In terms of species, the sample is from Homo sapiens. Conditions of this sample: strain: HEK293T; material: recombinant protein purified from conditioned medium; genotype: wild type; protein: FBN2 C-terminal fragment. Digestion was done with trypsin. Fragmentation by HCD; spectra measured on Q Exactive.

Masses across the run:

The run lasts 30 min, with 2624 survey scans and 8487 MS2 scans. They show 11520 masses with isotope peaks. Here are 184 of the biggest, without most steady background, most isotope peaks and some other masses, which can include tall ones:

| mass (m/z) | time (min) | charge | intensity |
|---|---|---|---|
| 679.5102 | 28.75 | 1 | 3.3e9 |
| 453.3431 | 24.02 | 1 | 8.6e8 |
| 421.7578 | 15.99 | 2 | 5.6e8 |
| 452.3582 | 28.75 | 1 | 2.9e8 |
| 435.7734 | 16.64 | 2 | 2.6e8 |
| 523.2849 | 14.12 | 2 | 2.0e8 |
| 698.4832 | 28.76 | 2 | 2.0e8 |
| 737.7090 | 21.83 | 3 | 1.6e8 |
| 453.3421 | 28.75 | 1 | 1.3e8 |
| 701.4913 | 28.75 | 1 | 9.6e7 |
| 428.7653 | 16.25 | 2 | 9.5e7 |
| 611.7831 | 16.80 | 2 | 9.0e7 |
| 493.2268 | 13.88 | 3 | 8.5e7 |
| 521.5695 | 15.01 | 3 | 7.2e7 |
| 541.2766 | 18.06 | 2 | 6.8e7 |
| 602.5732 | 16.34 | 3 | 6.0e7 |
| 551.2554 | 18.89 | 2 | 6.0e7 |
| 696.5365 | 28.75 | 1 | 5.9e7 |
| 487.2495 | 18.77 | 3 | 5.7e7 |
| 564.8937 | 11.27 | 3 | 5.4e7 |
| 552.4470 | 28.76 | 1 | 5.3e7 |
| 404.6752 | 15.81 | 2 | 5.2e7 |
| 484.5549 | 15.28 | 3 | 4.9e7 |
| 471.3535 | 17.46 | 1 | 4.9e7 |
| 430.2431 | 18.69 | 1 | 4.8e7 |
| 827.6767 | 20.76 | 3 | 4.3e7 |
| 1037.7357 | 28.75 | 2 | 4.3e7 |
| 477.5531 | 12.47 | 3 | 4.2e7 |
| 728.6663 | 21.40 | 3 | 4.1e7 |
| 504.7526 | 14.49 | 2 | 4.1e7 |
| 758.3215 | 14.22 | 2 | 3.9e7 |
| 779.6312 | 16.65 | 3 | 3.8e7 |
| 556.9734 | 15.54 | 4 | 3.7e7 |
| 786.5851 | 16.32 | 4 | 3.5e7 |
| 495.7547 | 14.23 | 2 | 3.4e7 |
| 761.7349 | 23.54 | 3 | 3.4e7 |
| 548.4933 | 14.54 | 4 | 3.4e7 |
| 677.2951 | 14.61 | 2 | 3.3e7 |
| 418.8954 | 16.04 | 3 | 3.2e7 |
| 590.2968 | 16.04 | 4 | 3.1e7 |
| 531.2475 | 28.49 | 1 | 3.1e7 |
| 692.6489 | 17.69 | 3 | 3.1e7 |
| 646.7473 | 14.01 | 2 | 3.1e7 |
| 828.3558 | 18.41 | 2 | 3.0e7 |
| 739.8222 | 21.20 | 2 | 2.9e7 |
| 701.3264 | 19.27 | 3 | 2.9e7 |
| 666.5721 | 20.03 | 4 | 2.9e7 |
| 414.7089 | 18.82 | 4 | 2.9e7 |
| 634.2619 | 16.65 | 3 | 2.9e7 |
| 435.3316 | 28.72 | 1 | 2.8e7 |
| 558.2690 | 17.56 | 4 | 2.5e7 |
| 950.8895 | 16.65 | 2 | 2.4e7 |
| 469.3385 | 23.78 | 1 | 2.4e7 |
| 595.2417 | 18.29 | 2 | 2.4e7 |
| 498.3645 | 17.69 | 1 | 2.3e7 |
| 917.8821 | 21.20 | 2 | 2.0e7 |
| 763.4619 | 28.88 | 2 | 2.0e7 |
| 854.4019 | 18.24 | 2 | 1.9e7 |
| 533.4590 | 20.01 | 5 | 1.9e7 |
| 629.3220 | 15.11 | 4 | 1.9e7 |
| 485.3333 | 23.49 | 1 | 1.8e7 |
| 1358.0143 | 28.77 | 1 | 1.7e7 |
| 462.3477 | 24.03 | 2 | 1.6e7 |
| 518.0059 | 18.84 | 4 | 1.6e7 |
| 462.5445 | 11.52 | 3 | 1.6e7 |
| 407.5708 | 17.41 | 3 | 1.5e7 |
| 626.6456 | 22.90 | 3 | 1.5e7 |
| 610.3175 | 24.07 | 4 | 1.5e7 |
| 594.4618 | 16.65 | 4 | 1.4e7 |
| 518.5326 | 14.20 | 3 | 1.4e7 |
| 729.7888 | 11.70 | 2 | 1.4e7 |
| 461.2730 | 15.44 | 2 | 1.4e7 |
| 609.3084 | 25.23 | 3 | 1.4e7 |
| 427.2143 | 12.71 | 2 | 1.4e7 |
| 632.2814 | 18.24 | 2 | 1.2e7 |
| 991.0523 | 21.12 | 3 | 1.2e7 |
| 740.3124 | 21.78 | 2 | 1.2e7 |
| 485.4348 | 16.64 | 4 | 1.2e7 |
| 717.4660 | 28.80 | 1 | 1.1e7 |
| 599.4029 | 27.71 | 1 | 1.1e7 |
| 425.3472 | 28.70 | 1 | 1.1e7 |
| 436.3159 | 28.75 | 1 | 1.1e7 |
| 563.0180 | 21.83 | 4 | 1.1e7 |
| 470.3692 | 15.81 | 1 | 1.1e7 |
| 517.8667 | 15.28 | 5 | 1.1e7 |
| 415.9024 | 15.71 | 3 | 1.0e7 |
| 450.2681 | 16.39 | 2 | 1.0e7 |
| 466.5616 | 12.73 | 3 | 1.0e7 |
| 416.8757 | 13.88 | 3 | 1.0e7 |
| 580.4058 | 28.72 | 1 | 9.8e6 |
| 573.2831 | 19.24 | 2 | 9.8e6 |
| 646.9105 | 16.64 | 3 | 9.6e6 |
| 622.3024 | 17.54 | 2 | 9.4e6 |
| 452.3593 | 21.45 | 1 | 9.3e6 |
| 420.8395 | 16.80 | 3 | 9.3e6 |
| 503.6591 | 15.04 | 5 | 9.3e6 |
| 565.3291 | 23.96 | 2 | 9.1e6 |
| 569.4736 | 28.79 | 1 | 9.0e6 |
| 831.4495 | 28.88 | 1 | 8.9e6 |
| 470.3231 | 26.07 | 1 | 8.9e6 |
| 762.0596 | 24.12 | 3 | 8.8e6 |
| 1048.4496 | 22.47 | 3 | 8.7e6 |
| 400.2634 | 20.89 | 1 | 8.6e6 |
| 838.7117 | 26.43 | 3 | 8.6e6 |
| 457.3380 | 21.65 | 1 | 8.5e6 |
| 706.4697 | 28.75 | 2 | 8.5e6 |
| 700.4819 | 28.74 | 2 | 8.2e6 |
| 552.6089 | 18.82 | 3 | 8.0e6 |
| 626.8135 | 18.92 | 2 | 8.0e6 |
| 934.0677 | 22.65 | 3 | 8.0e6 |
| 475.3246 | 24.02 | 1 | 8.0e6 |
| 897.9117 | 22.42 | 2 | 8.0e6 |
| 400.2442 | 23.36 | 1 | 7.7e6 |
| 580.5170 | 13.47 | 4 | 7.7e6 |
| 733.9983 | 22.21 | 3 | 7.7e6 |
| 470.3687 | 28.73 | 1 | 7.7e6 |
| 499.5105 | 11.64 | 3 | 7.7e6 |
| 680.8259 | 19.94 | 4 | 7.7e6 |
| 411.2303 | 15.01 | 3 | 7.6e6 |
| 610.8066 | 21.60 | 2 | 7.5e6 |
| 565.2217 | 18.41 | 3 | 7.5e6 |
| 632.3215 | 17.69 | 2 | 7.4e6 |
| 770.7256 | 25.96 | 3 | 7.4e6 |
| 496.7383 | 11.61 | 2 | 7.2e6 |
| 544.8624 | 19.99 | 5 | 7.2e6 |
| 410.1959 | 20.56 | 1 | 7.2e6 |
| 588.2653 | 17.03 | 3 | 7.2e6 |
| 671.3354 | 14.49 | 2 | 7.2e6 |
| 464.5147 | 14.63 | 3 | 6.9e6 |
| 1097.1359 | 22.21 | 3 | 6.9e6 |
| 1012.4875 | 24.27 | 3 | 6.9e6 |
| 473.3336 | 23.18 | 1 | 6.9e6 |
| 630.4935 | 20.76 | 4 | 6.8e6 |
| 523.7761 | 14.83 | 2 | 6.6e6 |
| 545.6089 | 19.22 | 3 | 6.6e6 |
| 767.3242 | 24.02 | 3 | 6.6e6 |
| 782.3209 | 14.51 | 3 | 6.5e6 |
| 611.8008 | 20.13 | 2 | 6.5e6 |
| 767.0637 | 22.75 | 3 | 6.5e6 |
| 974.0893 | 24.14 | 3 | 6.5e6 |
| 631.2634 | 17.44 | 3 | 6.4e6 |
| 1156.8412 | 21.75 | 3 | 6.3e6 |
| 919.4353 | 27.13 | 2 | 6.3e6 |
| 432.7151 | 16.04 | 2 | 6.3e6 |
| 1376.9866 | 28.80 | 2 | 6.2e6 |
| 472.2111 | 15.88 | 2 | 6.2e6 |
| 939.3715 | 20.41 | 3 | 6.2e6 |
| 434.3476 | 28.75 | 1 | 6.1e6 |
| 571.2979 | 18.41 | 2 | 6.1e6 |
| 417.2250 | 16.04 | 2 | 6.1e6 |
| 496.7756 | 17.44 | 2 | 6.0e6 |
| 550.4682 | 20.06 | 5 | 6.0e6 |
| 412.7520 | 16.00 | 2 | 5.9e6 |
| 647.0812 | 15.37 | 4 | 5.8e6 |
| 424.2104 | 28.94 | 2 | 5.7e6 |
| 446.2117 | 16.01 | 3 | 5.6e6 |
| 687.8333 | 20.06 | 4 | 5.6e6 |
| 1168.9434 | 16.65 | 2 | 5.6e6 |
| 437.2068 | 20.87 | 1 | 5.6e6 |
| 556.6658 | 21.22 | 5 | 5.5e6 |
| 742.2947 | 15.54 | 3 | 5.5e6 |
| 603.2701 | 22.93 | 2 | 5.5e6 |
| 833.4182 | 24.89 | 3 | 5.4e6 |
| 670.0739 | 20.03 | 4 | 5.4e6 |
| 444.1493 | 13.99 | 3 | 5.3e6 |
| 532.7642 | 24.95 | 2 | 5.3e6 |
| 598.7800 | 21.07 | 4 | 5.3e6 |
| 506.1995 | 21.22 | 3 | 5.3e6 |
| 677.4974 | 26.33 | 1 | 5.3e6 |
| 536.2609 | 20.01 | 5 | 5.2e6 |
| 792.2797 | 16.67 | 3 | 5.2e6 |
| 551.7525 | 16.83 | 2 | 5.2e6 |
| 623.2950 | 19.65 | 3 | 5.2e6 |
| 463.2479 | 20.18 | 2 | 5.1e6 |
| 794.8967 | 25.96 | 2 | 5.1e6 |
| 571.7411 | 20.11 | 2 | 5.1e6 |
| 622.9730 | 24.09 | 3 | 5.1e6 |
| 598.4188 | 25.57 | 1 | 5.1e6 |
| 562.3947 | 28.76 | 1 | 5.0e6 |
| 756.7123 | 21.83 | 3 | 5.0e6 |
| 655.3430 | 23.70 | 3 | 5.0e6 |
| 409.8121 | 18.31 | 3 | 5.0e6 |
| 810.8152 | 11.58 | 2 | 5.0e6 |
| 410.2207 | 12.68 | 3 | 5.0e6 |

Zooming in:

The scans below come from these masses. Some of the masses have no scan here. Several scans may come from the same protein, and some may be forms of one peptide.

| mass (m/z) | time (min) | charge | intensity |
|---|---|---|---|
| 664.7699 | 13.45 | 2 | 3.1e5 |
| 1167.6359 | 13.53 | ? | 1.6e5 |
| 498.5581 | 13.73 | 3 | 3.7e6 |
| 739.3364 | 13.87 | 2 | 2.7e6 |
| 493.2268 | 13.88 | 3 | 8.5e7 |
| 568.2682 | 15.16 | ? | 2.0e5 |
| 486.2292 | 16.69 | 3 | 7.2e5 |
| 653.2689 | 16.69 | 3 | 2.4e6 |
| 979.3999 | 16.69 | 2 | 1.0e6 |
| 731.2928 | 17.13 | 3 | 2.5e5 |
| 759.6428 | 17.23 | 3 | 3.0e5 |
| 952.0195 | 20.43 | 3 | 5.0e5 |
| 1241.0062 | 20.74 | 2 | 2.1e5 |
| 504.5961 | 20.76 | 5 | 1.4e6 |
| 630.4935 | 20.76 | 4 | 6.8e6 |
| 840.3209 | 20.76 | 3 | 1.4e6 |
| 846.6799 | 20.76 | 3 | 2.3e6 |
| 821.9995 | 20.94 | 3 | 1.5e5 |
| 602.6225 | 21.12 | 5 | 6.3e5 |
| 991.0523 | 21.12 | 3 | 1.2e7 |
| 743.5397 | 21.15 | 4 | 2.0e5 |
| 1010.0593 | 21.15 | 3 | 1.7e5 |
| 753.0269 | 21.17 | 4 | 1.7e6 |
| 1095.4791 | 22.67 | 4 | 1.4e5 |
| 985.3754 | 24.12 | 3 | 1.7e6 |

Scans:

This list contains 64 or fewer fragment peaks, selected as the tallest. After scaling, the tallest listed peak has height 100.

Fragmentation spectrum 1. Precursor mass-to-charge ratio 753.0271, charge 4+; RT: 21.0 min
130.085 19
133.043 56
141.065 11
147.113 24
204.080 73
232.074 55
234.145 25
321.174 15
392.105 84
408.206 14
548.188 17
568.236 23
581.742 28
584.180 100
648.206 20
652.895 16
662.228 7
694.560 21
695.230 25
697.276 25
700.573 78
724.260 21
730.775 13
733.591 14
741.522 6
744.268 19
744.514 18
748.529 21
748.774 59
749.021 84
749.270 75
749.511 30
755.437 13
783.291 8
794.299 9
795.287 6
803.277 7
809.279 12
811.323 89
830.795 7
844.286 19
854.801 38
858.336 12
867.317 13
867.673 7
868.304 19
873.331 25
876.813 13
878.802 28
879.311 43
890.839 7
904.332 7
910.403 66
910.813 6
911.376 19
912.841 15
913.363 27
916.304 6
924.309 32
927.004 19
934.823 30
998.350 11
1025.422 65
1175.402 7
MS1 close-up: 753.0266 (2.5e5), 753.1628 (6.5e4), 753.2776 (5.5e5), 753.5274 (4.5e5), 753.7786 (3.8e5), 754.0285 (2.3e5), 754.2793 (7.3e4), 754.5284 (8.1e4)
Identified fragments: none made
Peptide call: unknown

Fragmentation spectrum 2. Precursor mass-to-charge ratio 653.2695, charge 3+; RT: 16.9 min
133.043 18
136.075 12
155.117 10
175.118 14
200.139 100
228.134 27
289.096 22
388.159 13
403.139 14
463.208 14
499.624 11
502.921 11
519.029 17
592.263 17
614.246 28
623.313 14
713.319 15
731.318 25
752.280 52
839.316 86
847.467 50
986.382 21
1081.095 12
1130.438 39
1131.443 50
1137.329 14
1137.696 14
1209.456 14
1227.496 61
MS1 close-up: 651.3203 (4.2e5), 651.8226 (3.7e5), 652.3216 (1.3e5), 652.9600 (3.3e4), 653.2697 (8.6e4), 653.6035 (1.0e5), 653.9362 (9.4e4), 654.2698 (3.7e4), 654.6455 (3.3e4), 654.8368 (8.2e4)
Identified fragments:
- 175.118: y1
- 463.208: y3
- 752.280: y5
- 839.316: y6
- 986.382: y7
- 1130.438: y9
- 1227.496: y10
- 614.246: y10^2+
- 228.134: b2
- 388.159: b3
- 731.318: b6
- 1209.456: y10-H2O
- 200.139: a2
- 289.096: int C(+57.02)Q
- 403.139: int C(+57.02)QN
- 133.043: imm. C(cam)
- 1131.443: y9 M+1
Peptide call: (+57.02)-GIC(+57.02)QNTPGSFSC(+57.02)EC(+57.02)QR
Estimated confidence: moderate

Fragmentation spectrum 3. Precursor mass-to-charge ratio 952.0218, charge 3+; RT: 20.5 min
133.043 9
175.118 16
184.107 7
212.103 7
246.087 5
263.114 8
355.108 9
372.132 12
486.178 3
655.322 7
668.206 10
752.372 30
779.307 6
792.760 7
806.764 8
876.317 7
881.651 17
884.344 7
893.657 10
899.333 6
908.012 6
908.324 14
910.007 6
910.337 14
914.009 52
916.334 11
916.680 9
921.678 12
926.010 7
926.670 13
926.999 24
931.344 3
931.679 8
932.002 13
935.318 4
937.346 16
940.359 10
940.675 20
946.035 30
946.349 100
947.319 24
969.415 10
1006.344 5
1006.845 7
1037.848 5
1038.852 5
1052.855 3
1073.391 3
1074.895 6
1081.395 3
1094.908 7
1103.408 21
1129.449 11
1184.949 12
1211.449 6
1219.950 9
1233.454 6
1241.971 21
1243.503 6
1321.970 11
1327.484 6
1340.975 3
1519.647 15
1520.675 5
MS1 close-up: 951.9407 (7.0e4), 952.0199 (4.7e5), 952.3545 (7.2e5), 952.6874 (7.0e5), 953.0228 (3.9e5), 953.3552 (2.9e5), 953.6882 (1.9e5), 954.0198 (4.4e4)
Identified fragments:
- 175.118: y1
- 655.322: y5
- 752.372: y6
- 969.415: y8
- 1129.449: y9
- 1519.647: y13
- 1074.895: y18^2+
- 1103.408: y19^2+
- 1184.949: y20^2+
- 1241.971: y21^2+
- 1321.970: y22^2+
- 881.651: y22^3+
- 914.009: y23^3+
- 212.103: b2
- 372.132: b3
- 486.178: b4
- 1094.908: y19-NH3^2+
- 1233.454: y21-NH3^2+
- 355.108: b3-NH3
- 935.318: b8-H2O
- 184.107: a2
- 946.035: precursor-H2O^3+
- 946.349: precursor-NH3^3+
- 133.043: imm. C(cam)
Peptide call: NPC(+57.02)NYGC(+57.02)SNTEGGYLC(+57.02)GC(+57.02)PPGYYR plus a potassium ion in place of a proton (+37.956 Da), site not determined
Estimated confidence: low

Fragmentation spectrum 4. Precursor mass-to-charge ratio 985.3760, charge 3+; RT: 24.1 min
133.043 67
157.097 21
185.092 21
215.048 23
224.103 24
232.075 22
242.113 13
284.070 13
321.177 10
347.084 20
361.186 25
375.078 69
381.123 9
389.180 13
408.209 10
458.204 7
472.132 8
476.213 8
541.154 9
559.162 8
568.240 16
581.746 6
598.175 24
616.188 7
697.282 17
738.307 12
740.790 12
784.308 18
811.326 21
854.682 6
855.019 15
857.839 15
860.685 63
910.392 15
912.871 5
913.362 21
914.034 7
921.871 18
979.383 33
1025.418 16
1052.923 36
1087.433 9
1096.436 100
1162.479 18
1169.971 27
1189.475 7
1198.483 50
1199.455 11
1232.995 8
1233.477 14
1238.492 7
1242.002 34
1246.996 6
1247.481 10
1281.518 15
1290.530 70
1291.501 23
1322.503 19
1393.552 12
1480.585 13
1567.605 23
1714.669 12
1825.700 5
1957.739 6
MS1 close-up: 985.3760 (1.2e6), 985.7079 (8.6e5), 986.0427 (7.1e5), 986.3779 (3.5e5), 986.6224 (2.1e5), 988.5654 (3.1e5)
Identified fragments:
- 321.177: y3
- 408.209: y4
- 568.240: y5
- 697.282: y6
- 811.326: y7
- 910.392: y8
- 1025.418: y9
- 1162.479: y10
- 581.746: y10^2+
- 1322.503: y11
- 1393.552: y12
- 1480.585: y13
- 740.790: y13^2+
- 1567.605: y14
- 784.308: y14^2+
- 1714.669: y15
- 857.839: y15^2+
- 921.871: y16^2+
- 1957.739: y17
- 979.383: y17^2+
- 1052.923: y18^2+
- 1096.436: y19^2+
- 1169.971: y20^2+
- 1198.483: y21^2+
- 1242.002: y22^2+
- 1290.530: y23^2+
- 860.685: y23^3+
- 914.034: y24^3+
- 215.048: b2
- 375.078: b3
- 472.132: b4
- 559.162: b5
- 616.188: b6
- 1825.700: y16-NH3
- 912.871: y16-H2O^2+
- 913.362: y16-NH3^2+
- 1087.433: y19-H2O^2+
- 1189.475: y21-H2O^2+
- 1232.995: y22-H2O^2+
- 1233.477: y22-NH3^2+
- 1281.518: y23-H2O^2+
- 541.154: b5-H2O
- 598.175: b6-H2O
- 347.084: a3
- 157.097: int PS-CO
- 185.092: int PS
- 224.103: int PSG-H2O
- 232.075: int AC(+57.02)
- 242.113: int PSG
- 389.180: int PSGF
- 476.213: int PSGFS
- 133.043: imm. C(cam)
Peptide call: C(+39.99)AC(+57.02)PSGFSFDQFSSAC(+57.02)HDVNEC(+57.02)SSSK
Estimated confidence: moderate

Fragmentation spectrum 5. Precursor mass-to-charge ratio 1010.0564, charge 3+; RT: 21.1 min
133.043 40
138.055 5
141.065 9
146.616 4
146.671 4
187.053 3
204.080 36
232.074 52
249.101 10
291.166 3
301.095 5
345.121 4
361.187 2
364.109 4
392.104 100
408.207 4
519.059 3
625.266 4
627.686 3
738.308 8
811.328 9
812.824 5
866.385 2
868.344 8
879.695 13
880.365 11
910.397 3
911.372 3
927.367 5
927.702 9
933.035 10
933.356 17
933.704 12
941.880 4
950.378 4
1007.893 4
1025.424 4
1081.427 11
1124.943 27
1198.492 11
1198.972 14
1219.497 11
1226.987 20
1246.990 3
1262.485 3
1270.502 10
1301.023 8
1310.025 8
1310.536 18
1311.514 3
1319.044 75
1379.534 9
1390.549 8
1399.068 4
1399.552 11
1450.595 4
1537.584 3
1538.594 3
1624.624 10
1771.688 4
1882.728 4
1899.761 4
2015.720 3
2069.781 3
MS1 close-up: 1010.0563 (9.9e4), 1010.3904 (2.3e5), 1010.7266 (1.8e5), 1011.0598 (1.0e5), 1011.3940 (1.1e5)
Identified fragments:
- 408.207: y4
- 811.328: y7
- 910.397: y8
- 1025.424: y9
- 1219.497: y10
- 1379.534: y11
- 1450.595: y12
- 1537.584: y13
- 1624.624: y14
- 812.824: y14^2+
- 1771.688: y15
- 1899.761: y16
- 950.378: y16^2+
- 1007.893: y17^2+
- 1081.427: y18^2+
- 1124.943: y19^2+
- 1198.492: y20^2+
- 1226.987: y21^2+
- 1270.502: y22^2+
- 1319.044: y23^2+
- 879.695: y23^3+
- 1399.068: y24^2+
- 933.035: y24^3+
- 232.074: b2
- 392.104: b3
- 1882.728: y16-NH3
- 941.880: y16-NH3^2+
- 1310.025: y23-H2O^2+
- 1310.536: y23-NH3^2+
- 1390.549: y24-NH3^2+
- 133.043: a1
- 204.080: a2
- 364.109: a3
- 345.121: int C(+57.02)PS
- 1538.594: y13 M+1
Peptide call: C(+57.02)AC(+57.02)PSGFSFDQFSSAC(+57.02)H(+57.02)DVNEC(+57.02)SSSK
Estimated confidence: high

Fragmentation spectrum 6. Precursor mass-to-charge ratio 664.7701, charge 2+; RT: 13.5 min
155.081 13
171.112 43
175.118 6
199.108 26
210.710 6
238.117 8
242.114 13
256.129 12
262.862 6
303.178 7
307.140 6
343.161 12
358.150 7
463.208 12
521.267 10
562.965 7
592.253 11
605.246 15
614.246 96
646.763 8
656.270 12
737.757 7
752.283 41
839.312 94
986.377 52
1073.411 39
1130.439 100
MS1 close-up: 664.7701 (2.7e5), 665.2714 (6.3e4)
Identified fragments:
- 175.118: y1
- 303.178: y2
- 463.208: y3
- 592.253: y4
- 752.283: y5
- 839.312: y6
- 986.377: y7
- 1073.411: y8
- 1130.439: y9
- 614.246: y10^2+
- 199.108: b2
- 256.129: b3
- 343.161: b4
- 605.246: y10-H2O^2+
- 238.117: b3-H2O
- 171.112: a2
- 155.081: int PG
- 242.114: int PGS
Peptide call: TPGSFSC(+57.02)EC(+57.02)QR
Estimated confidence: very high

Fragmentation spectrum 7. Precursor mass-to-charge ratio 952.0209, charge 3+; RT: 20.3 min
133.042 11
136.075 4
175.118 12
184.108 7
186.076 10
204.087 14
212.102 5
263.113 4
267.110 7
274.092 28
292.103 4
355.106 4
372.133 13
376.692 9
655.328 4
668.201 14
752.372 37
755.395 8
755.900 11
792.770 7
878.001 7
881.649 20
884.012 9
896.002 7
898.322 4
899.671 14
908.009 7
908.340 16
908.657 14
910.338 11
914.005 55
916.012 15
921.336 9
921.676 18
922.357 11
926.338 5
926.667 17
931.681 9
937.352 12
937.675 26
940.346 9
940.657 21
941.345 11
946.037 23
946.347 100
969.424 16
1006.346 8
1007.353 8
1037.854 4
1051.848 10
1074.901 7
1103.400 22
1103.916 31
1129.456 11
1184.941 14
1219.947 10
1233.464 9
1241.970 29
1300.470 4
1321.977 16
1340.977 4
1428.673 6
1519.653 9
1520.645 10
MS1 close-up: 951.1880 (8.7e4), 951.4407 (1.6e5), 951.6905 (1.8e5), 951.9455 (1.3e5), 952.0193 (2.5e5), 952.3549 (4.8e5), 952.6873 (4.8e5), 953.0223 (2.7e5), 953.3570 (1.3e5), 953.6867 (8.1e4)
Identified fragments:
- 175.118: y1
- 655.328: y5
- 752.372: y6
- 376.692: y6^2+
- 969.424: y8
- 1129.456: y9
- 1519.653: y13
- 1074.901: y18^2+
- 1103.400: y19^2+
- 1184.941: y20^2+
- 1241.970: y21^2+
- 1321.977: y22^2+
- 914.005: y23^3+
- 212.102: b2
- 372.133: b3
- 1233.464: y21-NH3^2+
- 355.106: b3-NH3
- 184.108: a2
- 946.347: precursor-NH3^3+
- 133.042: imm. C(cam)
- 136.075: imm. Y
- 1520.645: y13 M+1
Peptide call: NPC(+57.02)NYGC(+57.02)SNTEGGYLC(+57.02)GC(+57.02)PPGYYR, carrying a potassium ion in place of a proton (+37.956 Da) at an undetermined site
Estimated confidence: low

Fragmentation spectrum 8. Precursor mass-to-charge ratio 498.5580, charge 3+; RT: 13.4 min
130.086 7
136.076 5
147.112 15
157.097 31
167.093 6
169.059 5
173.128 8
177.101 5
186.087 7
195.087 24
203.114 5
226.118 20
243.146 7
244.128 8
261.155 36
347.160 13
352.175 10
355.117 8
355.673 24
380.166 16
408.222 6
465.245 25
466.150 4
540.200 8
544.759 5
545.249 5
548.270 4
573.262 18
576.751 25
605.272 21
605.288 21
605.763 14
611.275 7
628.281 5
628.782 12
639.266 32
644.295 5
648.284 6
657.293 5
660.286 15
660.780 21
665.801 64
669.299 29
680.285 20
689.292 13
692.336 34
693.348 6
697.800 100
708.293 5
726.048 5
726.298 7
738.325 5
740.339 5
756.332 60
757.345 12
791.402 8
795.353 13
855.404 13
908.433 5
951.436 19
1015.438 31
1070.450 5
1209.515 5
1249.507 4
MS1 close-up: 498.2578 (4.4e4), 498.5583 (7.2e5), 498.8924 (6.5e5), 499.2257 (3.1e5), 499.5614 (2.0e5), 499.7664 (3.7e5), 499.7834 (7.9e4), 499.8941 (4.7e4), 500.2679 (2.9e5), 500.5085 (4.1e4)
Identified fragments:
- 147.112: y1
- 261.155: y2
- 408.222: y3
- 465.245: y4
- 669.299: y6
- 756.332: y7
- 855.404: y8
- 1015.438: y9
- 576.751: y10^2+
- 1209.515: y11
- 697.800: y13^2+
- 157.097: b2
- 639.266: b6
- 738.325: b7
- 130.086: y1-NH3
- 243.146: y2-H2O
- 244.128: y2-NH3
- 692.336: y7-CH4SO
- 791.402: y8-CH4SO
- 951.436: y9-CH4SO
- 660.286: y12-H2O^2+
- 660.780: y12-NH3^2+
- 665.801: y13-CH4SO^2+
- 689.292: y13-NH3^2+
- 611.275: a6
- 167.093: int GH-CO
- 186.087: int GQ
- 195.087: int GH
- 355.117: int GHC(+57.02)
- 380.166: int GQGH
Peptide call: VGQGHC(+57.02)VSGM(+15.99)GFNK
Estimated confidence: very high

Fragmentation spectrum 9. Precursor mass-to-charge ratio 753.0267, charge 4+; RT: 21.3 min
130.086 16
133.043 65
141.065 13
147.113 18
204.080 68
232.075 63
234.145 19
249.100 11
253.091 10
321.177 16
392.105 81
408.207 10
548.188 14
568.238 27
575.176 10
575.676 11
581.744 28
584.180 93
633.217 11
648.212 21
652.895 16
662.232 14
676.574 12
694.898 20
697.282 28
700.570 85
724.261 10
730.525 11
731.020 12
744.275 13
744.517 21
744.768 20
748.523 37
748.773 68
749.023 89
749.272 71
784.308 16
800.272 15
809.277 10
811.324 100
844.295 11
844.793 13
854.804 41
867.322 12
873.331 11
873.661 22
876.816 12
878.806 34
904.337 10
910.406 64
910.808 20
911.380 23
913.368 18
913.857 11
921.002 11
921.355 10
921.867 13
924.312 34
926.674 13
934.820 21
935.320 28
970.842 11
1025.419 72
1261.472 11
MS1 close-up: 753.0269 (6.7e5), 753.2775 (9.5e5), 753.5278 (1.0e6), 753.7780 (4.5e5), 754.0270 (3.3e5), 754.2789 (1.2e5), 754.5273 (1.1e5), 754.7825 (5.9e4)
Relative to scan 5, this peptide measures about 19.07 Da lighter. The peaks in common include that scan's b2, b3, y4, y7 and y9. Moved by the same mass, divided by the ion's charge: that scan's y23^3+ to 873.331, y24^3+ to 926.674.
Identified fragments:
- 147.113: y1
- 234.145: y2
- 321.177: y3
- 408.207: y4
- 568.238: y5
- 697.282: y6
- 811.324: y7
- 1025.419: y9
- 581.744: y10^2+
- 784.308: y14^2+
- 921.867: y16^2+
- 873.331: y23^3+
- 926.674: y24^3+
- 232.075: b2
- 392.105: b3
- 633.217: b6
- 867.322: b8
- 130.086: y1-NH3
- 913.368: y16-NH3^2+
- 133.043: a1
- 204.080: a2
- 748.523: precursor-H2O^4+
- 748.773: precursor-NH3^4+
- 253.091: int HD
- 749.023: precursor-NH3^4+ M+1
- 749.272: precursor-NH3^4+ M+2
- 873.661: y23^3+ M+1
Peptide call: C(+57.02)AC(+57.02)PSGFSFDQFSSAC(+57.02)HDVNEC(+57.02)SSSK + a calcium ion in place of two protons (+37.947 Da) (site open)
Estimated confidence: high

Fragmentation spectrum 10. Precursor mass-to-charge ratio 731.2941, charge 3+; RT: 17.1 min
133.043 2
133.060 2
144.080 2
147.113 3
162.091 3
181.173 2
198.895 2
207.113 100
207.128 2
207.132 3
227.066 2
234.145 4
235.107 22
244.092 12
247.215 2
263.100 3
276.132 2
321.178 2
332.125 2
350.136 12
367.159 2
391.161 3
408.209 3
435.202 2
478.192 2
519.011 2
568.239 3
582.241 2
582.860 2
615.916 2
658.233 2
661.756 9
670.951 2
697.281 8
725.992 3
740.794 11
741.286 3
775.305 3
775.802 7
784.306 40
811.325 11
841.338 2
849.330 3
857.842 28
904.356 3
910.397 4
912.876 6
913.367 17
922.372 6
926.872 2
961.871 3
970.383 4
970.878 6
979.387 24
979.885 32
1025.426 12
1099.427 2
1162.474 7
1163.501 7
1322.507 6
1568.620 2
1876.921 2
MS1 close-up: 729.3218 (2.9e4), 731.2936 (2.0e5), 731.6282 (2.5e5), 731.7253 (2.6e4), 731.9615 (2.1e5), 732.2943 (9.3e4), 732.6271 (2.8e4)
Relative to scan 5, this peptide measures about 836.29 Da lighter. Shared peaks include scan 5's y4, y7, y8 and y9.
Identified fragments:
- 147.113: y1
- 234.145: y2
- 321.178: y3
- 408.209: y4
- 568.239: y5
- 697.281: y6
- 811.325: y7
- 910.397: y8
- 1025.426: y9
- 1162.474: y10
- 1322.507: y11
- 661.756: y11^2+
- 740.794: y13^2+
- 784.306: y14^2+
- 857.842: y15^2+
- 979.387: y17^2+
- 235.107: b2
- 350.136: b3
- 478.192: b4
- 775.305: y14-H2O^2+
- 775.802: y14-NH3^2+
- 849.330: y15-NH3^2+
- 912.876: y16-H2O^2+
- 913.367: y16-NH3^2+
- 970.383: y17-H2O^2+
- 332.125: b3-H2O
- 207.113: a2
- 244.092: int DQ
- 276.132: int QF
- 391.161: int FDQ
- 133.043: imm. C(cam)
- 970.878: y17-H2O^2+ M+1
- 979.885: y17^2+ M+1
Peptide call: SFDQFSSAC(+57.02)HDVNEC(+57.02)SSSK
Estimated confidence: very high

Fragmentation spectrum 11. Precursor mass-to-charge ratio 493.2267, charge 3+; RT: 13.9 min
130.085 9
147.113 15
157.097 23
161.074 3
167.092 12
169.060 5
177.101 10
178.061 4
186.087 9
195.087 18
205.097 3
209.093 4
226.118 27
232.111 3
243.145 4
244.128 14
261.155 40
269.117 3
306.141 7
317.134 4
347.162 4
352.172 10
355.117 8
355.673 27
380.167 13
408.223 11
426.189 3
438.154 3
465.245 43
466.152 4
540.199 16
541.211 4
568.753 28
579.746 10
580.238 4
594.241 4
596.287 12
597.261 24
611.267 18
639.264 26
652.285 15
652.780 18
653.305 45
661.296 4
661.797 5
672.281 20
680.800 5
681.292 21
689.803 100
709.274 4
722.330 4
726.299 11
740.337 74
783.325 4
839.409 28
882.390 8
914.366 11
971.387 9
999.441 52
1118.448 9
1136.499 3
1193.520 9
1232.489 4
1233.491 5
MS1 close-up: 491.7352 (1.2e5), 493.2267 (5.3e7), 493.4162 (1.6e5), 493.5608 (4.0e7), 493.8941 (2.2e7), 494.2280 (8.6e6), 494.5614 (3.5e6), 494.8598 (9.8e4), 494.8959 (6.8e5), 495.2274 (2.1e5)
Compared with scan 8, this peptide measures about 15.99 Da lighter. Recurring here: that scan's b2, b6, y1, y2, y3 and y4. Shifted by that mass, divided by the ion's charge: that scan's y6 to 653.305, y7 to 740.337, y8 to 839.409, y9 to 999.441, y10^2+ to 568.753.
Identified fragments:
- 147.113: y1
- 261.155: y2
- 408.223: y3
- 465.245: y4
- 596.287: y5
- 653.305: y6
- 740.337: y7
- 839.409: y8
- 999.441: y9
- 1136.499: y10
- 568.753: y10^2+
- 1193.520: y11
- 597.261: y11^2+
- 661.296: y12^2+
- 689.803: y13^2+
- 157.097: b2
- 639.264: b6
- 882.390: b9
- 130.085: y1-NH3
- 243.145: y2-H2O
- 244.128: y2-NH3
- 722.330: y7-H2O
- 652.285: y12-H2O^2+
- 652.780: y12-NH3^2+
- 680.800: y13-H2O^2+
- 681.292: y13-NH3^2+
- 167.092: int GH-CO
- 177.101: int GF-CO
- 186.087: int GQ
- 195.087: int GH
- 205.097: int GF
- 355.117: int GHC(+57.02)
- 380.167: int GQGH
- 661.797: y12^2+ M+1
Peptide call: VGQGHC(+57.02)VSGMGFNK
Estimated confidence: very high

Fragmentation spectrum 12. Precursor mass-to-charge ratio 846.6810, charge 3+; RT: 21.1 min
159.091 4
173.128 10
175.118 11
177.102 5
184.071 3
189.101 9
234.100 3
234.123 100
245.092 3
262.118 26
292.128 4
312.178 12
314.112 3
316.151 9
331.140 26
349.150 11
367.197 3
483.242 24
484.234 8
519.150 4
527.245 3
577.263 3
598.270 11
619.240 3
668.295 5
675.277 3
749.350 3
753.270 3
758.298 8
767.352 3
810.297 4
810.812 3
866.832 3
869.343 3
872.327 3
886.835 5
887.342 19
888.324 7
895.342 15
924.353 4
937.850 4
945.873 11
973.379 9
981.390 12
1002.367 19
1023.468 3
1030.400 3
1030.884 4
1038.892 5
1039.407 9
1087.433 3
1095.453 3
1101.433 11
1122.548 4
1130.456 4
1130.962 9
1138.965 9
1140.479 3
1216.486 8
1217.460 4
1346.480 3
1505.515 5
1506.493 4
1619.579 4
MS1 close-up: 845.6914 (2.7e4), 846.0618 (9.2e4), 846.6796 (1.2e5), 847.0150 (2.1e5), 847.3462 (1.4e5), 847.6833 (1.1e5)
Identified fragments:
- 175.118: y1
- 312.178: y2
- 483.242: y4
- 598.270: y5
- 758.298: y6
- 887.342: y7
- 1002.367: y8
- 1101.433: y9
- 1216.486: y10
- 1505.515: y12
- 753.270: y12^2+
- 1619.579: y13
- 810.297: y13^2+
- 866.832: y14^2+
- 895.342: y15^2+
- 945.873: y16^2+
- 981.390: y17^2+
- 1038.892: y18^2+
- 1095.453: y19^2+
- 1138.965: y20^2+
- 262.118: b2
- 349.150: b3
- 577.263: b5
- 749.350: b7
- 869.343: y7-H2O
- 886.835: y15-NH3^2+
- 1030.400: y18-NH3^2+
- 1130.456: y20-NH3^2+
- 331.140: b3-H2O
- 234.123: a2
- 316.151: int SLD
- 519.150: int NC(+57.02)ED
- 1130.962: y20-NH3^2+ M+1
Peptide call: (+57.02)-GFSLDATGLNC(+57.02)EDVDEC(+57.02)DGNHR
Estimated confidence: low

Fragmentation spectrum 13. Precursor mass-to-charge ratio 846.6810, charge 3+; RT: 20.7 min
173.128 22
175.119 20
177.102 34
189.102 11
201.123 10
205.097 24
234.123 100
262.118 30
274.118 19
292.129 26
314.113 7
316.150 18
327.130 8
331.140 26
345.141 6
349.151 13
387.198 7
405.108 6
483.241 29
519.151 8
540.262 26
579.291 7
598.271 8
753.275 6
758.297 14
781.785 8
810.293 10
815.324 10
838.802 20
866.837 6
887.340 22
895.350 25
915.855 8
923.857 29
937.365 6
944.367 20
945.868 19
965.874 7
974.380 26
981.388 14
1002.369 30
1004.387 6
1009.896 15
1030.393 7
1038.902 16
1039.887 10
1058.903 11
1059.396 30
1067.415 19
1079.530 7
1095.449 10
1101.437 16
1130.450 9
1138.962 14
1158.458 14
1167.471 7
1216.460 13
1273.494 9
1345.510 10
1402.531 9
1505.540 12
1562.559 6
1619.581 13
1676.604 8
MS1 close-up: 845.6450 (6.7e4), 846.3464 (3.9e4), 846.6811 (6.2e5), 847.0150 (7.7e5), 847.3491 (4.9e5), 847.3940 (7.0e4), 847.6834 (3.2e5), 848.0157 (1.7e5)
Identified fragments: none made
Peptide call: not identified

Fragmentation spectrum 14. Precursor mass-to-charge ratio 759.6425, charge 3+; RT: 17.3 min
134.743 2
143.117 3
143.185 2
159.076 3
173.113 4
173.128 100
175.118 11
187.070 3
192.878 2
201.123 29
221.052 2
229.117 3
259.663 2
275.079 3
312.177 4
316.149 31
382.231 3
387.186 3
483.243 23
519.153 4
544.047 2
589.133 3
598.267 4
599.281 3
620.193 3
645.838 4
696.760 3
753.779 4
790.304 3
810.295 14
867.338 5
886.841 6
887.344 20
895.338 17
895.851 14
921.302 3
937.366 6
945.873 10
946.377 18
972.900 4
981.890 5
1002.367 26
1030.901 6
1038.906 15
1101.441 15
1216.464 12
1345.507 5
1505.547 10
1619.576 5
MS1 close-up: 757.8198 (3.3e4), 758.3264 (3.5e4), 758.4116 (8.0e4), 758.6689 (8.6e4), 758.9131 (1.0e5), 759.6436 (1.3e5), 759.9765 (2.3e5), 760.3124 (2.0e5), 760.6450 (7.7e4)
Identified fragments:
- 175.118: y1
- 312.177: y2
- 483.243: y4
- 598.267: y5
- 887.344: y7
- 1002.367: y8
- 1101.441: y9
- 1216.464: y10
- 1345.507: y11
- 1505.547: y12
- 1619.576: y13
- 810.295: y13^2+
- 895.338: y15^2+
- 945.873: y16^2+
- 1038.906: y18^2+
- 201.123: b2
- 316.149: b3
- 387.186: b4
- 886.841: y15-NH3^2+
- 937.366: y16-NH3^2+
- 173.128: a2
- 159.076: int TG
- 187.070: int DA
- 229.117: int LD
- 275.079: int NC(+57.02)
- 519.153: int NC(+57.02)ED
- 946.377: y16^2+ M+1
Peptide call: SLDATGLNC(+57.02)EDVDEC(+57.02)DGNHR
Estimated confidence: very high

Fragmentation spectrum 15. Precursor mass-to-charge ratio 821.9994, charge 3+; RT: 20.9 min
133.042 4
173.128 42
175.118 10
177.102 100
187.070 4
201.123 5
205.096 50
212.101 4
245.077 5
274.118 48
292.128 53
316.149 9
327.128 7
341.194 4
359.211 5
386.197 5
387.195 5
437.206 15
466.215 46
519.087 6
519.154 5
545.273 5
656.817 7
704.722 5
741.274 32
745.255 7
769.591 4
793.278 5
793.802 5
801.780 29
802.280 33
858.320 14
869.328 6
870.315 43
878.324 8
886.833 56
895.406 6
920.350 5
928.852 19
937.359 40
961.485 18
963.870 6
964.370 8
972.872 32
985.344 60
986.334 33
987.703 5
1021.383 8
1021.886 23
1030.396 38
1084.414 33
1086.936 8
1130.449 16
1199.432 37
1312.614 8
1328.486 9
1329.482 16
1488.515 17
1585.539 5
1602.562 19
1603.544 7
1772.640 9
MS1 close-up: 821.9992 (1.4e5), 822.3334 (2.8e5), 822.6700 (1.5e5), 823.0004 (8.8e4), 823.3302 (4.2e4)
Identified fragments:
- 175.118: y1
- 466.215: y4
- 741.274: y6
- 870.315: y7
- 985.344: y8
- 1084.414: y9
- 1199.432: y10
- 1328.486: y11
- 1488.515: y12
- 1602.562: y13
- 801.780: y13^2+
- 858.320: y14^2+
- 1772.640: y15
- 886.833: y15^2+
- 937.359: y16^2+
- 972.872: y17^2+
- 1030.396: y18^2+
- 1086.936: y19^2+
- 1130.449: y20^2+
- 205.096: b2
- 292.128: b3
- 1585.539: y13-NH3
- 793.278: y13-NH3^2+
- 878.324: y15-NH3^2+
- 928.852: y16-NH3^2+
- 963.870: y17-H2O^2+
- 964.370: y17-NH3^2+
- 1021.383: y18-H2O^2+
- 1021.886: y18-NH3^2+
- 274.118: b3-H2O
- 387.195: b4-H2O
- 177.102: a2
- 173.128: int SL-CO
- 187.070: int DA
- 201.123: int SL
- 245.077: int ED
- 316.149: int SLD
- 519.154: int NC(+57.02)ED
- 133.042: imm. C(cam)
- 802.280: y13^2+ M+1
Peptide call: GFSLDATGLNC(+57.02)EDVDEC(+57.02)DGN(-17.03)HR
Estimated confidence: moderate

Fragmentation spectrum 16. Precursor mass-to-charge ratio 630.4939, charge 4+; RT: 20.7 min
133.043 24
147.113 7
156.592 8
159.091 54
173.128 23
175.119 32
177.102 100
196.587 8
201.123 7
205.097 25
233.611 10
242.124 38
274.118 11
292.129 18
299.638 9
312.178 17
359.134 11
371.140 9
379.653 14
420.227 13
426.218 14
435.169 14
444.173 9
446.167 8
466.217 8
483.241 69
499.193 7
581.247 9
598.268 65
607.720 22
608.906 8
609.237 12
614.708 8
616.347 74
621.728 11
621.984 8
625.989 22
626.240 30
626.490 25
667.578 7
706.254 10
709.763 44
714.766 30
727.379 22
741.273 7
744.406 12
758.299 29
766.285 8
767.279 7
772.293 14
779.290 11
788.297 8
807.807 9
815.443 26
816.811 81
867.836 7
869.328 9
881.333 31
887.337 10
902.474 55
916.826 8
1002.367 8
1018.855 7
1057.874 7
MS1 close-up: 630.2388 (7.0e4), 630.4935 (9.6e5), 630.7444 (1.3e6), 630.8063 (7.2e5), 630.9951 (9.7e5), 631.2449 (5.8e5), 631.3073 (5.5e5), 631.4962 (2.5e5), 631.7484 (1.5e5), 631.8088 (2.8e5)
Compared with scan 14, the neutral mass is about 242.04 Da heavier. The peaks in common include scan 14's y1, y2, y4, y5, y7 and y8.
Identified fragments:
- 175.119: y1
- 312.178: y2
- 156.592: y2^2+
- 426.218: y3
- 483.241: y4
- 242.124: y4^2+
- 598.268: y5
- 299.638: y5^2+
- 758.299: y6
- 379.653: y6^2+
- 887.337: y7
- 444.173: y7^2+
- 1002.367: y8
- 1057.874: y18^2+
- 772.293: y20^3+
- 205.097: b2
- 292.129: b3
- 466.217: y4-NH3
- 233.611: y4-NH3^2+
- 581.247: y5-NH3
- 741.273: y6-NH3
- 371.140: y6-NH3^2+
- 869.328: y7-H2O
- 435.169: y7-H2O^2+
- 274.118: b3-H2O
- 177.102: a2
- 625.989: precursor-H2O^4+
- 626.240: precursor-NH3^4+
- 173.128: int SL-CO
- 201.123: int SL
- 133.043: imm. C(cam)
- 626.490: precursor-NH3^4+ M+1
Peptide call: GFSLDATGLNC(+57.02)EDVDEC(+57.02)DGNHR with a calcium ion in place of two protons (+37.947 Da) (unlocalised)
Estimated confidence: high

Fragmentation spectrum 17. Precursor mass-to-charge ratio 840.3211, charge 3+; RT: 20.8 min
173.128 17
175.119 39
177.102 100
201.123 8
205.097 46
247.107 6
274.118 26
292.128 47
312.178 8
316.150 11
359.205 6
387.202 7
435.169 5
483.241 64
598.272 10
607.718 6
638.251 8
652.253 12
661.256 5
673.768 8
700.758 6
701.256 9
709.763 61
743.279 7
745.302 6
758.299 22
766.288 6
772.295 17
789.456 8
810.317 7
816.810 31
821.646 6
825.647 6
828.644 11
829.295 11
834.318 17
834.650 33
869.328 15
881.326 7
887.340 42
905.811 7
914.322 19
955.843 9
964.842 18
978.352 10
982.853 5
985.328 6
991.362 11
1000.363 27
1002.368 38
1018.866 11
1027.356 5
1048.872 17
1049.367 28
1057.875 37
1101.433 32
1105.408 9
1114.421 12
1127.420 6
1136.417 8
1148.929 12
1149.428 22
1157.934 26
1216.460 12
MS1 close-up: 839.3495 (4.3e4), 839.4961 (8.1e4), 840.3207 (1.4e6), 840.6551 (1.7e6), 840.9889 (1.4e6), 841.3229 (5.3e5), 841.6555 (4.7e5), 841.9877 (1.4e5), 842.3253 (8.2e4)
Same neutral mass as scan 16, at another charge and at about the same time. Shared peaks include that scan's y2, y4, y5, y6, y7, y8, y18^2+ and y20^3+.
Identified fragments:
- 175.119: y1
- 312.178: y2
- 483.241: y4
- 598.272: y5
- 758.299: y6
- 887.340: y7
- 1002.368: y8
- 1101.433: y9
- 1216.460: y10
- 914.322: y15^2+
- 964.842: y16^2+
- 1000.363: y17^2+
- 1057.875: y18^2+
- 1114.421: y19^2+
- 743.279: y19^3+
- 1157.934: y20^2+
- 772.295: y20^3+
- 205.097: b2
- 292.128: b3
- 869.328: y7-H2O
- 435.169: y7-H2O^2+
- 905.811: y15-NH3^2+
- 955.843: y16-H2O^2+
- 991.362: y17-H2O^2+
- 1048.872: y18-H2O^2+
- 1049.367: y18-NH3^2+
- 1105.408: y19-H2O^2+
- 1148.929: y20-H2O^2+
- 1149.428: y20-NH3^2+
- 274.118: b3-H2O
- 387.202: b4-H2O
- 177.102: a2
- 834.318: precursor-H2O^3+
- 834.650: precursor-NH3^3+
- 173.128: int SL-CO
- 201.123: int SL
- 316.150: int SLD
Peptide call: GFSLDATGLNC(+57.02)EDVDEC(+57.02)DGNHR and a calcium ion in place of two protons (+37.947 Da), position not fixed by the fragments
Estimated confidence: high

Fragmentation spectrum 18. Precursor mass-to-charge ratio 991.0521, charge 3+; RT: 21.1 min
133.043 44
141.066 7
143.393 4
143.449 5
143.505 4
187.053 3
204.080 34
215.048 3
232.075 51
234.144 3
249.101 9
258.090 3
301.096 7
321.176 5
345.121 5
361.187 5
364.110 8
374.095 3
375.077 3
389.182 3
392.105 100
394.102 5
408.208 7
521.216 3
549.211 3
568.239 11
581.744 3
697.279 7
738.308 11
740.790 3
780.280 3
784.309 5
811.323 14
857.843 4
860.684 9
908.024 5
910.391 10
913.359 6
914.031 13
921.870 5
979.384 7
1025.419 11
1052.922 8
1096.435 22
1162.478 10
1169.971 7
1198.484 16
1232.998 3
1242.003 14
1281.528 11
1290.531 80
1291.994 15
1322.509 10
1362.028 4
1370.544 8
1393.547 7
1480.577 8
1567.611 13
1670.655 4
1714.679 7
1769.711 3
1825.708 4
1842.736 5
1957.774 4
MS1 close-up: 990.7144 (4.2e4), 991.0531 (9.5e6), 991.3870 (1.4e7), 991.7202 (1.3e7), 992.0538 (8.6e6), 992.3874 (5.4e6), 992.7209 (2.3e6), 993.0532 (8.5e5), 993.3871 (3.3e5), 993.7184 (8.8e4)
Relative to scan 5, this peptide measures about 57.01 Da lighter. The peaks in common include scan 5's b2, b3, y4, y7, y8 and y9. Shifted by that mass, divided by the ion's charge: that scan's y10 to 1162.478, y11 to 1322.509, y13 to 1480.577, y14 to 1567.611, y14^2+ to 784.309.
Identified fragments:
- 234.144: y2
- 321.176: y3
- 408.208: y4
- 568.239: y5
- 697.279: y6
- 811.323: y7
- 910.391: y8
- 1025.419: y9
- 1162.478: y10
- 581.744: y10^2+
- 1322.509: y11
- 1393.547: y12
- 1480.577: y13
- 740.790: y13^2+
- 1567.611: y14
- 784.309: y14^2+
- 1714.679: y15
- 857.843: y15^2+
- 1842.736: y16
- 921.870: y16^2+
- 1957.774: y17
- 979.384: y17^2+
- 1052.922: y18^2+
- 1096.435: y19^2+
- 1169.971: y20^2+
- 1198.484: y21^2+
- 1242.003: y22^2+
- 1290.531: y23^2+
- 860.684: y23^3+
- 1370.544: y24^2+
- 914.031: y24^3+
- 232.075: b2
- 392.105: b3
- 780.280: b7
- 1825.708: y16-NH3
- 913.359: y16-NH3^2+
- 1232.998: y22-H2O^2+
- 1281.528: y23-H2O^2+
- 1362.028: y24-NH3^2+
- 374.095: b3-H2O
- 133.043: a1
- 204.080: a2
- 364.110: a3
- 258.090: int C(+57.02)P
- 345.121: int C(+57.02)PS
- 389.182: int PSGF
Peptide call: C(+57.02)AC(+57.02)PSGFSFDQFSSAC(+57.02)HDVNEC(+57.02)SSSK
Estimated confidence: very high

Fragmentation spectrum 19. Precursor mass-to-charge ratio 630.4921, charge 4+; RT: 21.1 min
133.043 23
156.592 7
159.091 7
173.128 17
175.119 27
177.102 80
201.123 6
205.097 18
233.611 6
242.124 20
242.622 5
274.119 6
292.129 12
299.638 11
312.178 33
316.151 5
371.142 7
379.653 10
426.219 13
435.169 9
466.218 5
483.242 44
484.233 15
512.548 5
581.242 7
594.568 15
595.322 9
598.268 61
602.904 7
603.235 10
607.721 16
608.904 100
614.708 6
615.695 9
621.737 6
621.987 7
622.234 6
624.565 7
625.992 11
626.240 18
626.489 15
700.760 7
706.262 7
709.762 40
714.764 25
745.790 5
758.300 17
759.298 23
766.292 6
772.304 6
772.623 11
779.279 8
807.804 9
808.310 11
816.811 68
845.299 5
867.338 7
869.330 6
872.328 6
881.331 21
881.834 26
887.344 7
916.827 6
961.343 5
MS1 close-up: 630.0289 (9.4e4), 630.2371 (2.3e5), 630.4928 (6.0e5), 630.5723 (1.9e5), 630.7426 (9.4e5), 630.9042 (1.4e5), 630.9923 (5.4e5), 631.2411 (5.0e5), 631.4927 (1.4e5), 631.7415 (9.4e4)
Identified fragments:
- 175.119: y1
- 312.178: y2
- 156.592: y2^2+
- 426.219: y3
- 483.242: y4
- 242.124: y4^2+
- 598.268: y5
- 299.638: y5^2+
- 758.300: y6
- 379.653: y6^2+
- 887.344: y7
- 205.097: b2
- 292.129: b3
- 466.218: y4-NH3
- 233.611: y4-NH3^2+
- 581.242: y5-NH3
- 371.142: y6-NH3^2+
- 869.330: y7-H2O
- 435.169: y7-H2O^2+
- 274.119: b3-H2O
- 177.102: a2
- 625.992: precursor-H2O^4+
- 626.240: precursor-NH3^4+
- 173.128: int SL-CO
- 201.123: int SL
- 316.151: int SLD
- 133.043: imm. C(cam)
- 626.489: precursor-NH3^4+ M+1
Peptide call: GFSLDATGLNC(+57.02)EDVDEC(+57.02)DGNHR with a calcium ion in place of two protons (+37.947 Da) (unlocalised)
Estimated confidence: low

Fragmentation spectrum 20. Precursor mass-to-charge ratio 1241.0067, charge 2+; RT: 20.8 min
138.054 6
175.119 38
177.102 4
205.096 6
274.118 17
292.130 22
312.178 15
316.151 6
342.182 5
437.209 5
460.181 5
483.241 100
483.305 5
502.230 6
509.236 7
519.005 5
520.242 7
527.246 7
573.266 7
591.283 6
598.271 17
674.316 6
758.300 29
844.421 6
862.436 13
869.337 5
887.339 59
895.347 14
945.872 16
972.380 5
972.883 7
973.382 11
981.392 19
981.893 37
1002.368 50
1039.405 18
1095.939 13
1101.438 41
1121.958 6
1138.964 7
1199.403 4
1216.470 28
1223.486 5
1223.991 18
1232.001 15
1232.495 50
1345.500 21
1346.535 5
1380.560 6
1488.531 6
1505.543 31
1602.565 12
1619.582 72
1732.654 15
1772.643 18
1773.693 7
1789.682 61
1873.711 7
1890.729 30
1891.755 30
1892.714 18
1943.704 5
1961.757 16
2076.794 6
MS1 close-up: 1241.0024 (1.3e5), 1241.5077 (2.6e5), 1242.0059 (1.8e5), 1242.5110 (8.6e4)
Against scan 17, this peptide measures about 37.94 Da lighter. Shared peaks include scan 17's y2, y4, y5, y6, y7, y8, y9 and y10. Shifted by that mass, divided by the ion's charge: scan 17's y15^2+ to 895.347, y16^2+ to 945.872, y17^2+ to 981.392, y20^2+ to 1138.964.
Identified fragments:
- 175.119: y1
- 312.178: y2
- 483.241: y4
- 598.271: y5
- 758.300: y6
- 887.339: y7
- 1002.368: y8
- 1101.438: y9
- 1216.470: y10
- 1345.500: y11
- 1505.543: y12
- 1619.582: y13
- 1732.654: y14
- 1789.682: y15
- 895.347: y15^2+
- 1890.729: y16
- 945.872: y16^2+
- 1961.757: y17
- 981.392: y17^2+
- 2076.794: y18
- 1138.964: y20^2+
- 205.096: b2
- 292.130: b3
- 520.242: b5
- 591.283: b6
- 862.436: b9
- 1380.560: b13
- 869.337: y7-H2O
- 1488.531: y12-NH3
- 1602.565: y13-NH3
- 1772.643: y15-NH3
- 1873.711: y16-NH3
- 972.380: y17-H2O^2+
- 972.883: y17-NH3^2+
- 274.118: b3-H2O
- 502.230: b5-H2O
- 573.266: b6-H2O
- 674.316: b7-H2O
- 844.421: b9-H2O
- 177.102: a2
- 1232.001: precursor-H2O^2+
- 1232.495: precursor-NH3^2+
- 316.151: int SLD
- 973.382: y17-NH3^2+ M+1
- 981.893: y17^2+ M+1
Peptide call: GFSLDATGLNC(+57.02)EDVDEC(+57.02)DGNHR
Estimated confidence: very high

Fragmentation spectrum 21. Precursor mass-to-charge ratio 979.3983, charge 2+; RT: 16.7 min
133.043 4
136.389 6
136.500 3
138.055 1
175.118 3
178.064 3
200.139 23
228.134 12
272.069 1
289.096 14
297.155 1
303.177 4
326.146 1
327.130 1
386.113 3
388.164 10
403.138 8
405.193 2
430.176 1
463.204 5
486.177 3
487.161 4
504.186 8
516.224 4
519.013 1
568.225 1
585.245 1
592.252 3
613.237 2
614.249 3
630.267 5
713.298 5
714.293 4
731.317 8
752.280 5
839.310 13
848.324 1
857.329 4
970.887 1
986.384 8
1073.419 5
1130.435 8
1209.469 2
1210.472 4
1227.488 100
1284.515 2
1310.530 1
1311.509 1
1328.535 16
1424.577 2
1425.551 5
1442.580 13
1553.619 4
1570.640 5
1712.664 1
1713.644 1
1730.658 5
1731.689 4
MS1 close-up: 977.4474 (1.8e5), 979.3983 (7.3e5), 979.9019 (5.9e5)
Against scan 6, this peptide measures about 629.26 Da heavier. The peaks in common include that scan's y3, y4, y5, y6, y7, y8, y9 and y10^2+.
Identified fragments:
- 175.118: y1
- 303.177: y2
- 463.204: y3
- 592.252: y4
- 752.280: y5
- 839.310: y6
- 986.384: y7
- 1073.419: y8
- 1130.435: y9
- 1227.488: y10
- 614.249: y10^2+
- 1328.535: y11
- 1442.580: y12
- 1570.640: y13
- 1730.658: y14
- 228.134: b2
- 388.164: b3
- 516.224: b4
- 630.267: b5
- 731.317: b6
- 1209.469: y10-H2O
- 1210.472: y10-NH3
- 1310.530: y11-H2O
- 1311.509: y11-NH3
- 1424.577: y12-H2O
- 1425.551: y12-NH3
- 1553.619: y13-NH3
- 1712.664: y14-H2O
- 1713.644: y14-NH3
- 857.329: y14-NH3^2+
- 613.237: b5-NH3
- 713.298: b6-H2O
- 714.293: b6-NH3
- 200.139: a2
- 970.887: precursor-NH3^2+
- 289.096: int C(+57.02)Q
- 403.138: int C(+57.02)QN
- 504.186: int C(+57.02)QNT
- 133.043: imm. C(cam)
Peptide call: (+57.02)-GIC(+57.02)QNTPGSFSC(+57.02)EC(+57.02)QR
Estimated confidence: low

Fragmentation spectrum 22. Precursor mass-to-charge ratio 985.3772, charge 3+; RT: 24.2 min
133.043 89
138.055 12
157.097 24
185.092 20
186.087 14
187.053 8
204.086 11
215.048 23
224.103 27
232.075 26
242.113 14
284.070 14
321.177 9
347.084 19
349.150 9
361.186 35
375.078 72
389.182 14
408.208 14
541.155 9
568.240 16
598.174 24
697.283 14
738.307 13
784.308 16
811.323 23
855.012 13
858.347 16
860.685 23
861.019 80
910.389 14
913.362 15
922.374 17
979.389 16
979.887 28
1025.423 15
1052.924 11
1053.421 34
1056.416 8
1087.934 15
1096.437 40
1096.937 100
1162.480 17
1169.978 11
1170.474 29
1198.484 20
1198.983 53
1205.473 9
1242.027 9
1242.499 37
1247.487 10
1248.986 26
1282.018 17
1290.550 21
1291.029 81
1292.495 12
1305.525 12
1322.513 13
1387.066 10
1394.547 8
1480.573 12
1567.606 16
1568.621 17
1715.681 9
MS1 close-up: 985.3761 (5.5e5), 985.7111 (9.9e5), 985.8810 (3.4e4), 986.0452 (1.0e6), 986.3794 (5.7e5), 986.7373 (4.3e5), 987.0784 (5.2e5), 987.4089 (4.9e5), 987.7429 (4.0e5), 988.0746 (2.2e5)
Identified fragments: none made
Peptide call: none found

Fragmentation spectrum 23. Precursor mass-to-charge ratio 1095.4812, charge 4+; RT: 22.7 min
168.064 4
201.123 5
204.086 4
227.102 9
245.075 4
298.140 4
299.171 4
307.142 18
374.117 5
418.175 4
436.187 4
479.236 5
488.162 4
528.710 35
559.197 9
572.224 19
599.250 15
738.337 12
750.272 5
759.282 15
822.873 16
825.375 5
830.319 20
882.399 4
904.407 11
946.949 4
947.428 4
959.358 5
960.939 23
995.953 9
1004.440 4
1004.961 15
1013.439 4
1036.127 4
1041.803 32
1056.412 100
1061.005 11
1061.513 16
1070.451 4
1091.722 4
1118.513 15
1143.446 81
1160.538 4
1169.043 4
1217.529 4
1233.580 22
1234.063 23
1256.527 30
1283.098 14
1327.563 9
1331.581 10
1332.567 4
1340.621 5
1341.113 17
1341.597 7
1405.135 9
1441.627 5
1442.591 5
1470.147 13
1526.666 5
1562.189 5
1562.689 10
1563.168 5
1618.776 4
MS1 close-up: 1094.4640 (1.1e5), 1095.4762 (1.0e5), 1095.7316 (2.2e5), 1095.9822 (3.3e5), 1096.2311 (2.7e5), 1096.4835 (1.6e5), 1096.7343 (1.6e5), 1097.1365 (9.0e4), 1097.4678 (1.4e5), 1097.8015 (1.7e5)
Identified fragments:
- 307.142: y2
- 436.187: y3
- 599.250: y4
- 759.282: y5
- 830.319: y6
- 959.358: y7
- 1056.412: y8
- 528.710: y8^2+
- 1143.446: y9
- 572.224: y9^2+
- 1256.527: y10
- 1327.563: y11
- 1441.627: y12
- 479.236: b5
- 738.337: b7
- 825.375: b8
- 882.399: b9
- 1013.439: b10
- 1070.451: b11
- 1217.529: b12
- 1331.581: b13
- 822.873: b16^2+
- 904.407: b17^2+
- 960.939: b18^2+
- 1061.005: b20^2+
- 1118.513: b21^2+
- 1169.043: b22^2+
- 1233.580: b23^2+
- 1283.098: b24^2+
- 1340.621: b25^2+
- 1405.135: b26^2+
- 1526.666: b28^2+
- 1562.189: b29^2+
- 1041.803: b29^3+
- 418.175: y3-H2O
- 995.953: b19-NH3^2+
- 1160.538: b22-NH3^2+
- 201.123: int LS
- 227.102: int PE
- 245.075: int DE
- 298.140: int PEA
- 299.171: int NAL
- 488.162: int DEEN
- 750.272: int PEAC(+57.02)YE
- 1061.513: b20^2+ M+1
- 1562.689: b29^2+ M+1
Peptide call: VGQGHC(+57.02)VSGMGFNKGQYLSLDTEVDEENALSPEAC(+57.02)YEC(+57.02)K
Estimated confidence: very high

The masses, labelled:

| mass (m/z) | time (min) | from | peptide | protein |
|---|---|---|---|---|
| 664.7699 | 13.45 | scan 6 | TPGSFSC(+57.02)EC(+57.02)QR | FBN2 |
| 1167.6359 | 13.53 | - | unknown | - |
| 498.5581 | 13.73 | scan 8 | VGQGHC(+57.02)VSGM(+15.99)GFNK | FBN2 |
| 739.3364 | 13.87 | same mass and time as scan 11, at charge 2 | VGQGHC(+57.02)VSGMGFNK | FBN2 |
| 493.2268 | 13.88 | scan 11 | VGQGHC(+57.02)VSGMGFNK | FBN2 |
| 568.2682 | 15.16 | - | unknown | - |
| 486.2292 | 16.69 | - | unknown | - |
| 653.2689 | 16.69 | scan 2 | (+57.02)-GIC(+57.02)QNTPGSFSC(+57.02)EC(+57.02)QR (uncertain) | FBN2, if the peptide is right |
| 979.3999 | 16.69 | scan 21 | (+57.02)-GIC(+57.02)QNTPGSFSC(+57.02)EC(+57.02)QR (uncertain) | FBN2, if the peptide is right |
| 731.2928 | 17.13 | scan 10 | SFDQFSSAC(+57.02)HDVNEC(+57.02)SSSK | FBN2 |
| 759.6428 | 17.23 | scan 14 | SLDATGLNC(+57.02)EDVDEC(+57.02)DGNHR | FBN2 |
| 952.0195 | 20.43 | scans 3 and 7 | NPC(+57.02)NYGC(+57.02)SNTEGGYLC(+57.02)GC(+57.02)PPGYYR + a potassium ion in place of a proton (+37.956 Da) (site open) (only a guess) | FBN2, if the peptide is right |
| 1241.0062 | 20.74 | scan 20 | GFSLDATGLNC(+57.02)EDVDEC(+57.02)DGNHR | FBN2 |
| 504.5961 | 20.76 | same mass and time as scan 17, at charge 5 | GFSLDATGLNC(+57.02)EDVDEC(+57.02)DGNHR with a calcium ion in place of two protons (+37.947 Da); the site is not settled | FBN2 |
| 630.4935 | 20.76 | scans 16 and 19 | GFSLDATGLNC(+57.02)EDVDEC(+57.02)DGNHR with a calcium ion in place of two protons (+37.947 Da) (unlocalised) | FBN2 |
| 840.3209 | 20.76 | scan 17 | GFSLDATGLNC(+57.02)EDVDEC(+57.02)DGNHR with a calcium ion in place of two protons (+37.947 Da) (unlocalised) | FBN2 |
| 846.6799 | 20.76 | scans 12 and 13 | (+57.02)-GFSLDATGLNC(+57.02)EDVDEC(+57.02)DGNHR (uncertain) | FBN2, if the peptide is right |
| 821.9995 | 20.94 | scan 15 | GFSLDATGLNC(+57.02)EDVDEC(+57.02)DGN(-17.03)HR (uncertain) | FBN2, if the peptide is right |
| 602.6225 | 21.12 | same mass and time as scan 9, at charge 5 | C(+57.02)AC(+57.02)PSGFSFDQFSSAC(+57.02)HDVNEC(+57.02)SSSK and a calcium ion in place of two protons (+37.947 Da), position not fixed by the fragments | FBN2 |
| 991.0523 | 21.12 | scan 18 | C(+57.02)AC(+57.02)PSGFSFDQFSSAC(+57.02)HDVNEC(+57.02)SSSK | FBN2 |
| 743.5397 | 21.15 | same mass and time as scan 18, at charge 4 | C(+57.02)AC(+57.02)PSGFSFDQFSSAC(+57.02)HDVNEC(+57.02)SSSK | FBN2 |
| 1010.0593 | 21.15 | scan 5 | C(+57.02)AC(+57.02)PSGFSFDQFSSAC(+57.02)H(+57.02)DVNEC(+57.02)SSSK | FBN2 |
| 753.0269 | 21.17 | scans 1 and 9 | C(+57.02)AC(+57.02)PSGFSFDQFSSAC(+57.02)HDVNEC(+57.02)SSSK + a calcium ion in place of two protons (+37.947 Da) (site open) | FBN2 |
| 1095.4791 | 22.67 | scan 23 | VGQGHC(+57.02)VSGMGFNKGQYLSLDTEVDEENALSPEAC(+57.02)YEC(+57.02)K | FBN2 |
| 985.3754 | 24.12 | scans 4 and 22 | C(+39.99)AC(+57.02)PSGFSFDQFSSAC(+57.02)HDVNEC(+57.02)SSSK (uncertain) | FBN2, if the peptide is right |

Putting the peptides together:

- Scans 5, 6, 8, 9, 10, 11, 14, 16, 17, 18, 20 and 23: 7 peptides of Fibrillin-2 (FBN2, P35556). These scans cover residues 2591-2623, 2678-2703 and 2728-2766 of its 2912 residues. Scans 2, 3, 4, 7, 12, 15, 19 and 21 may belong here too.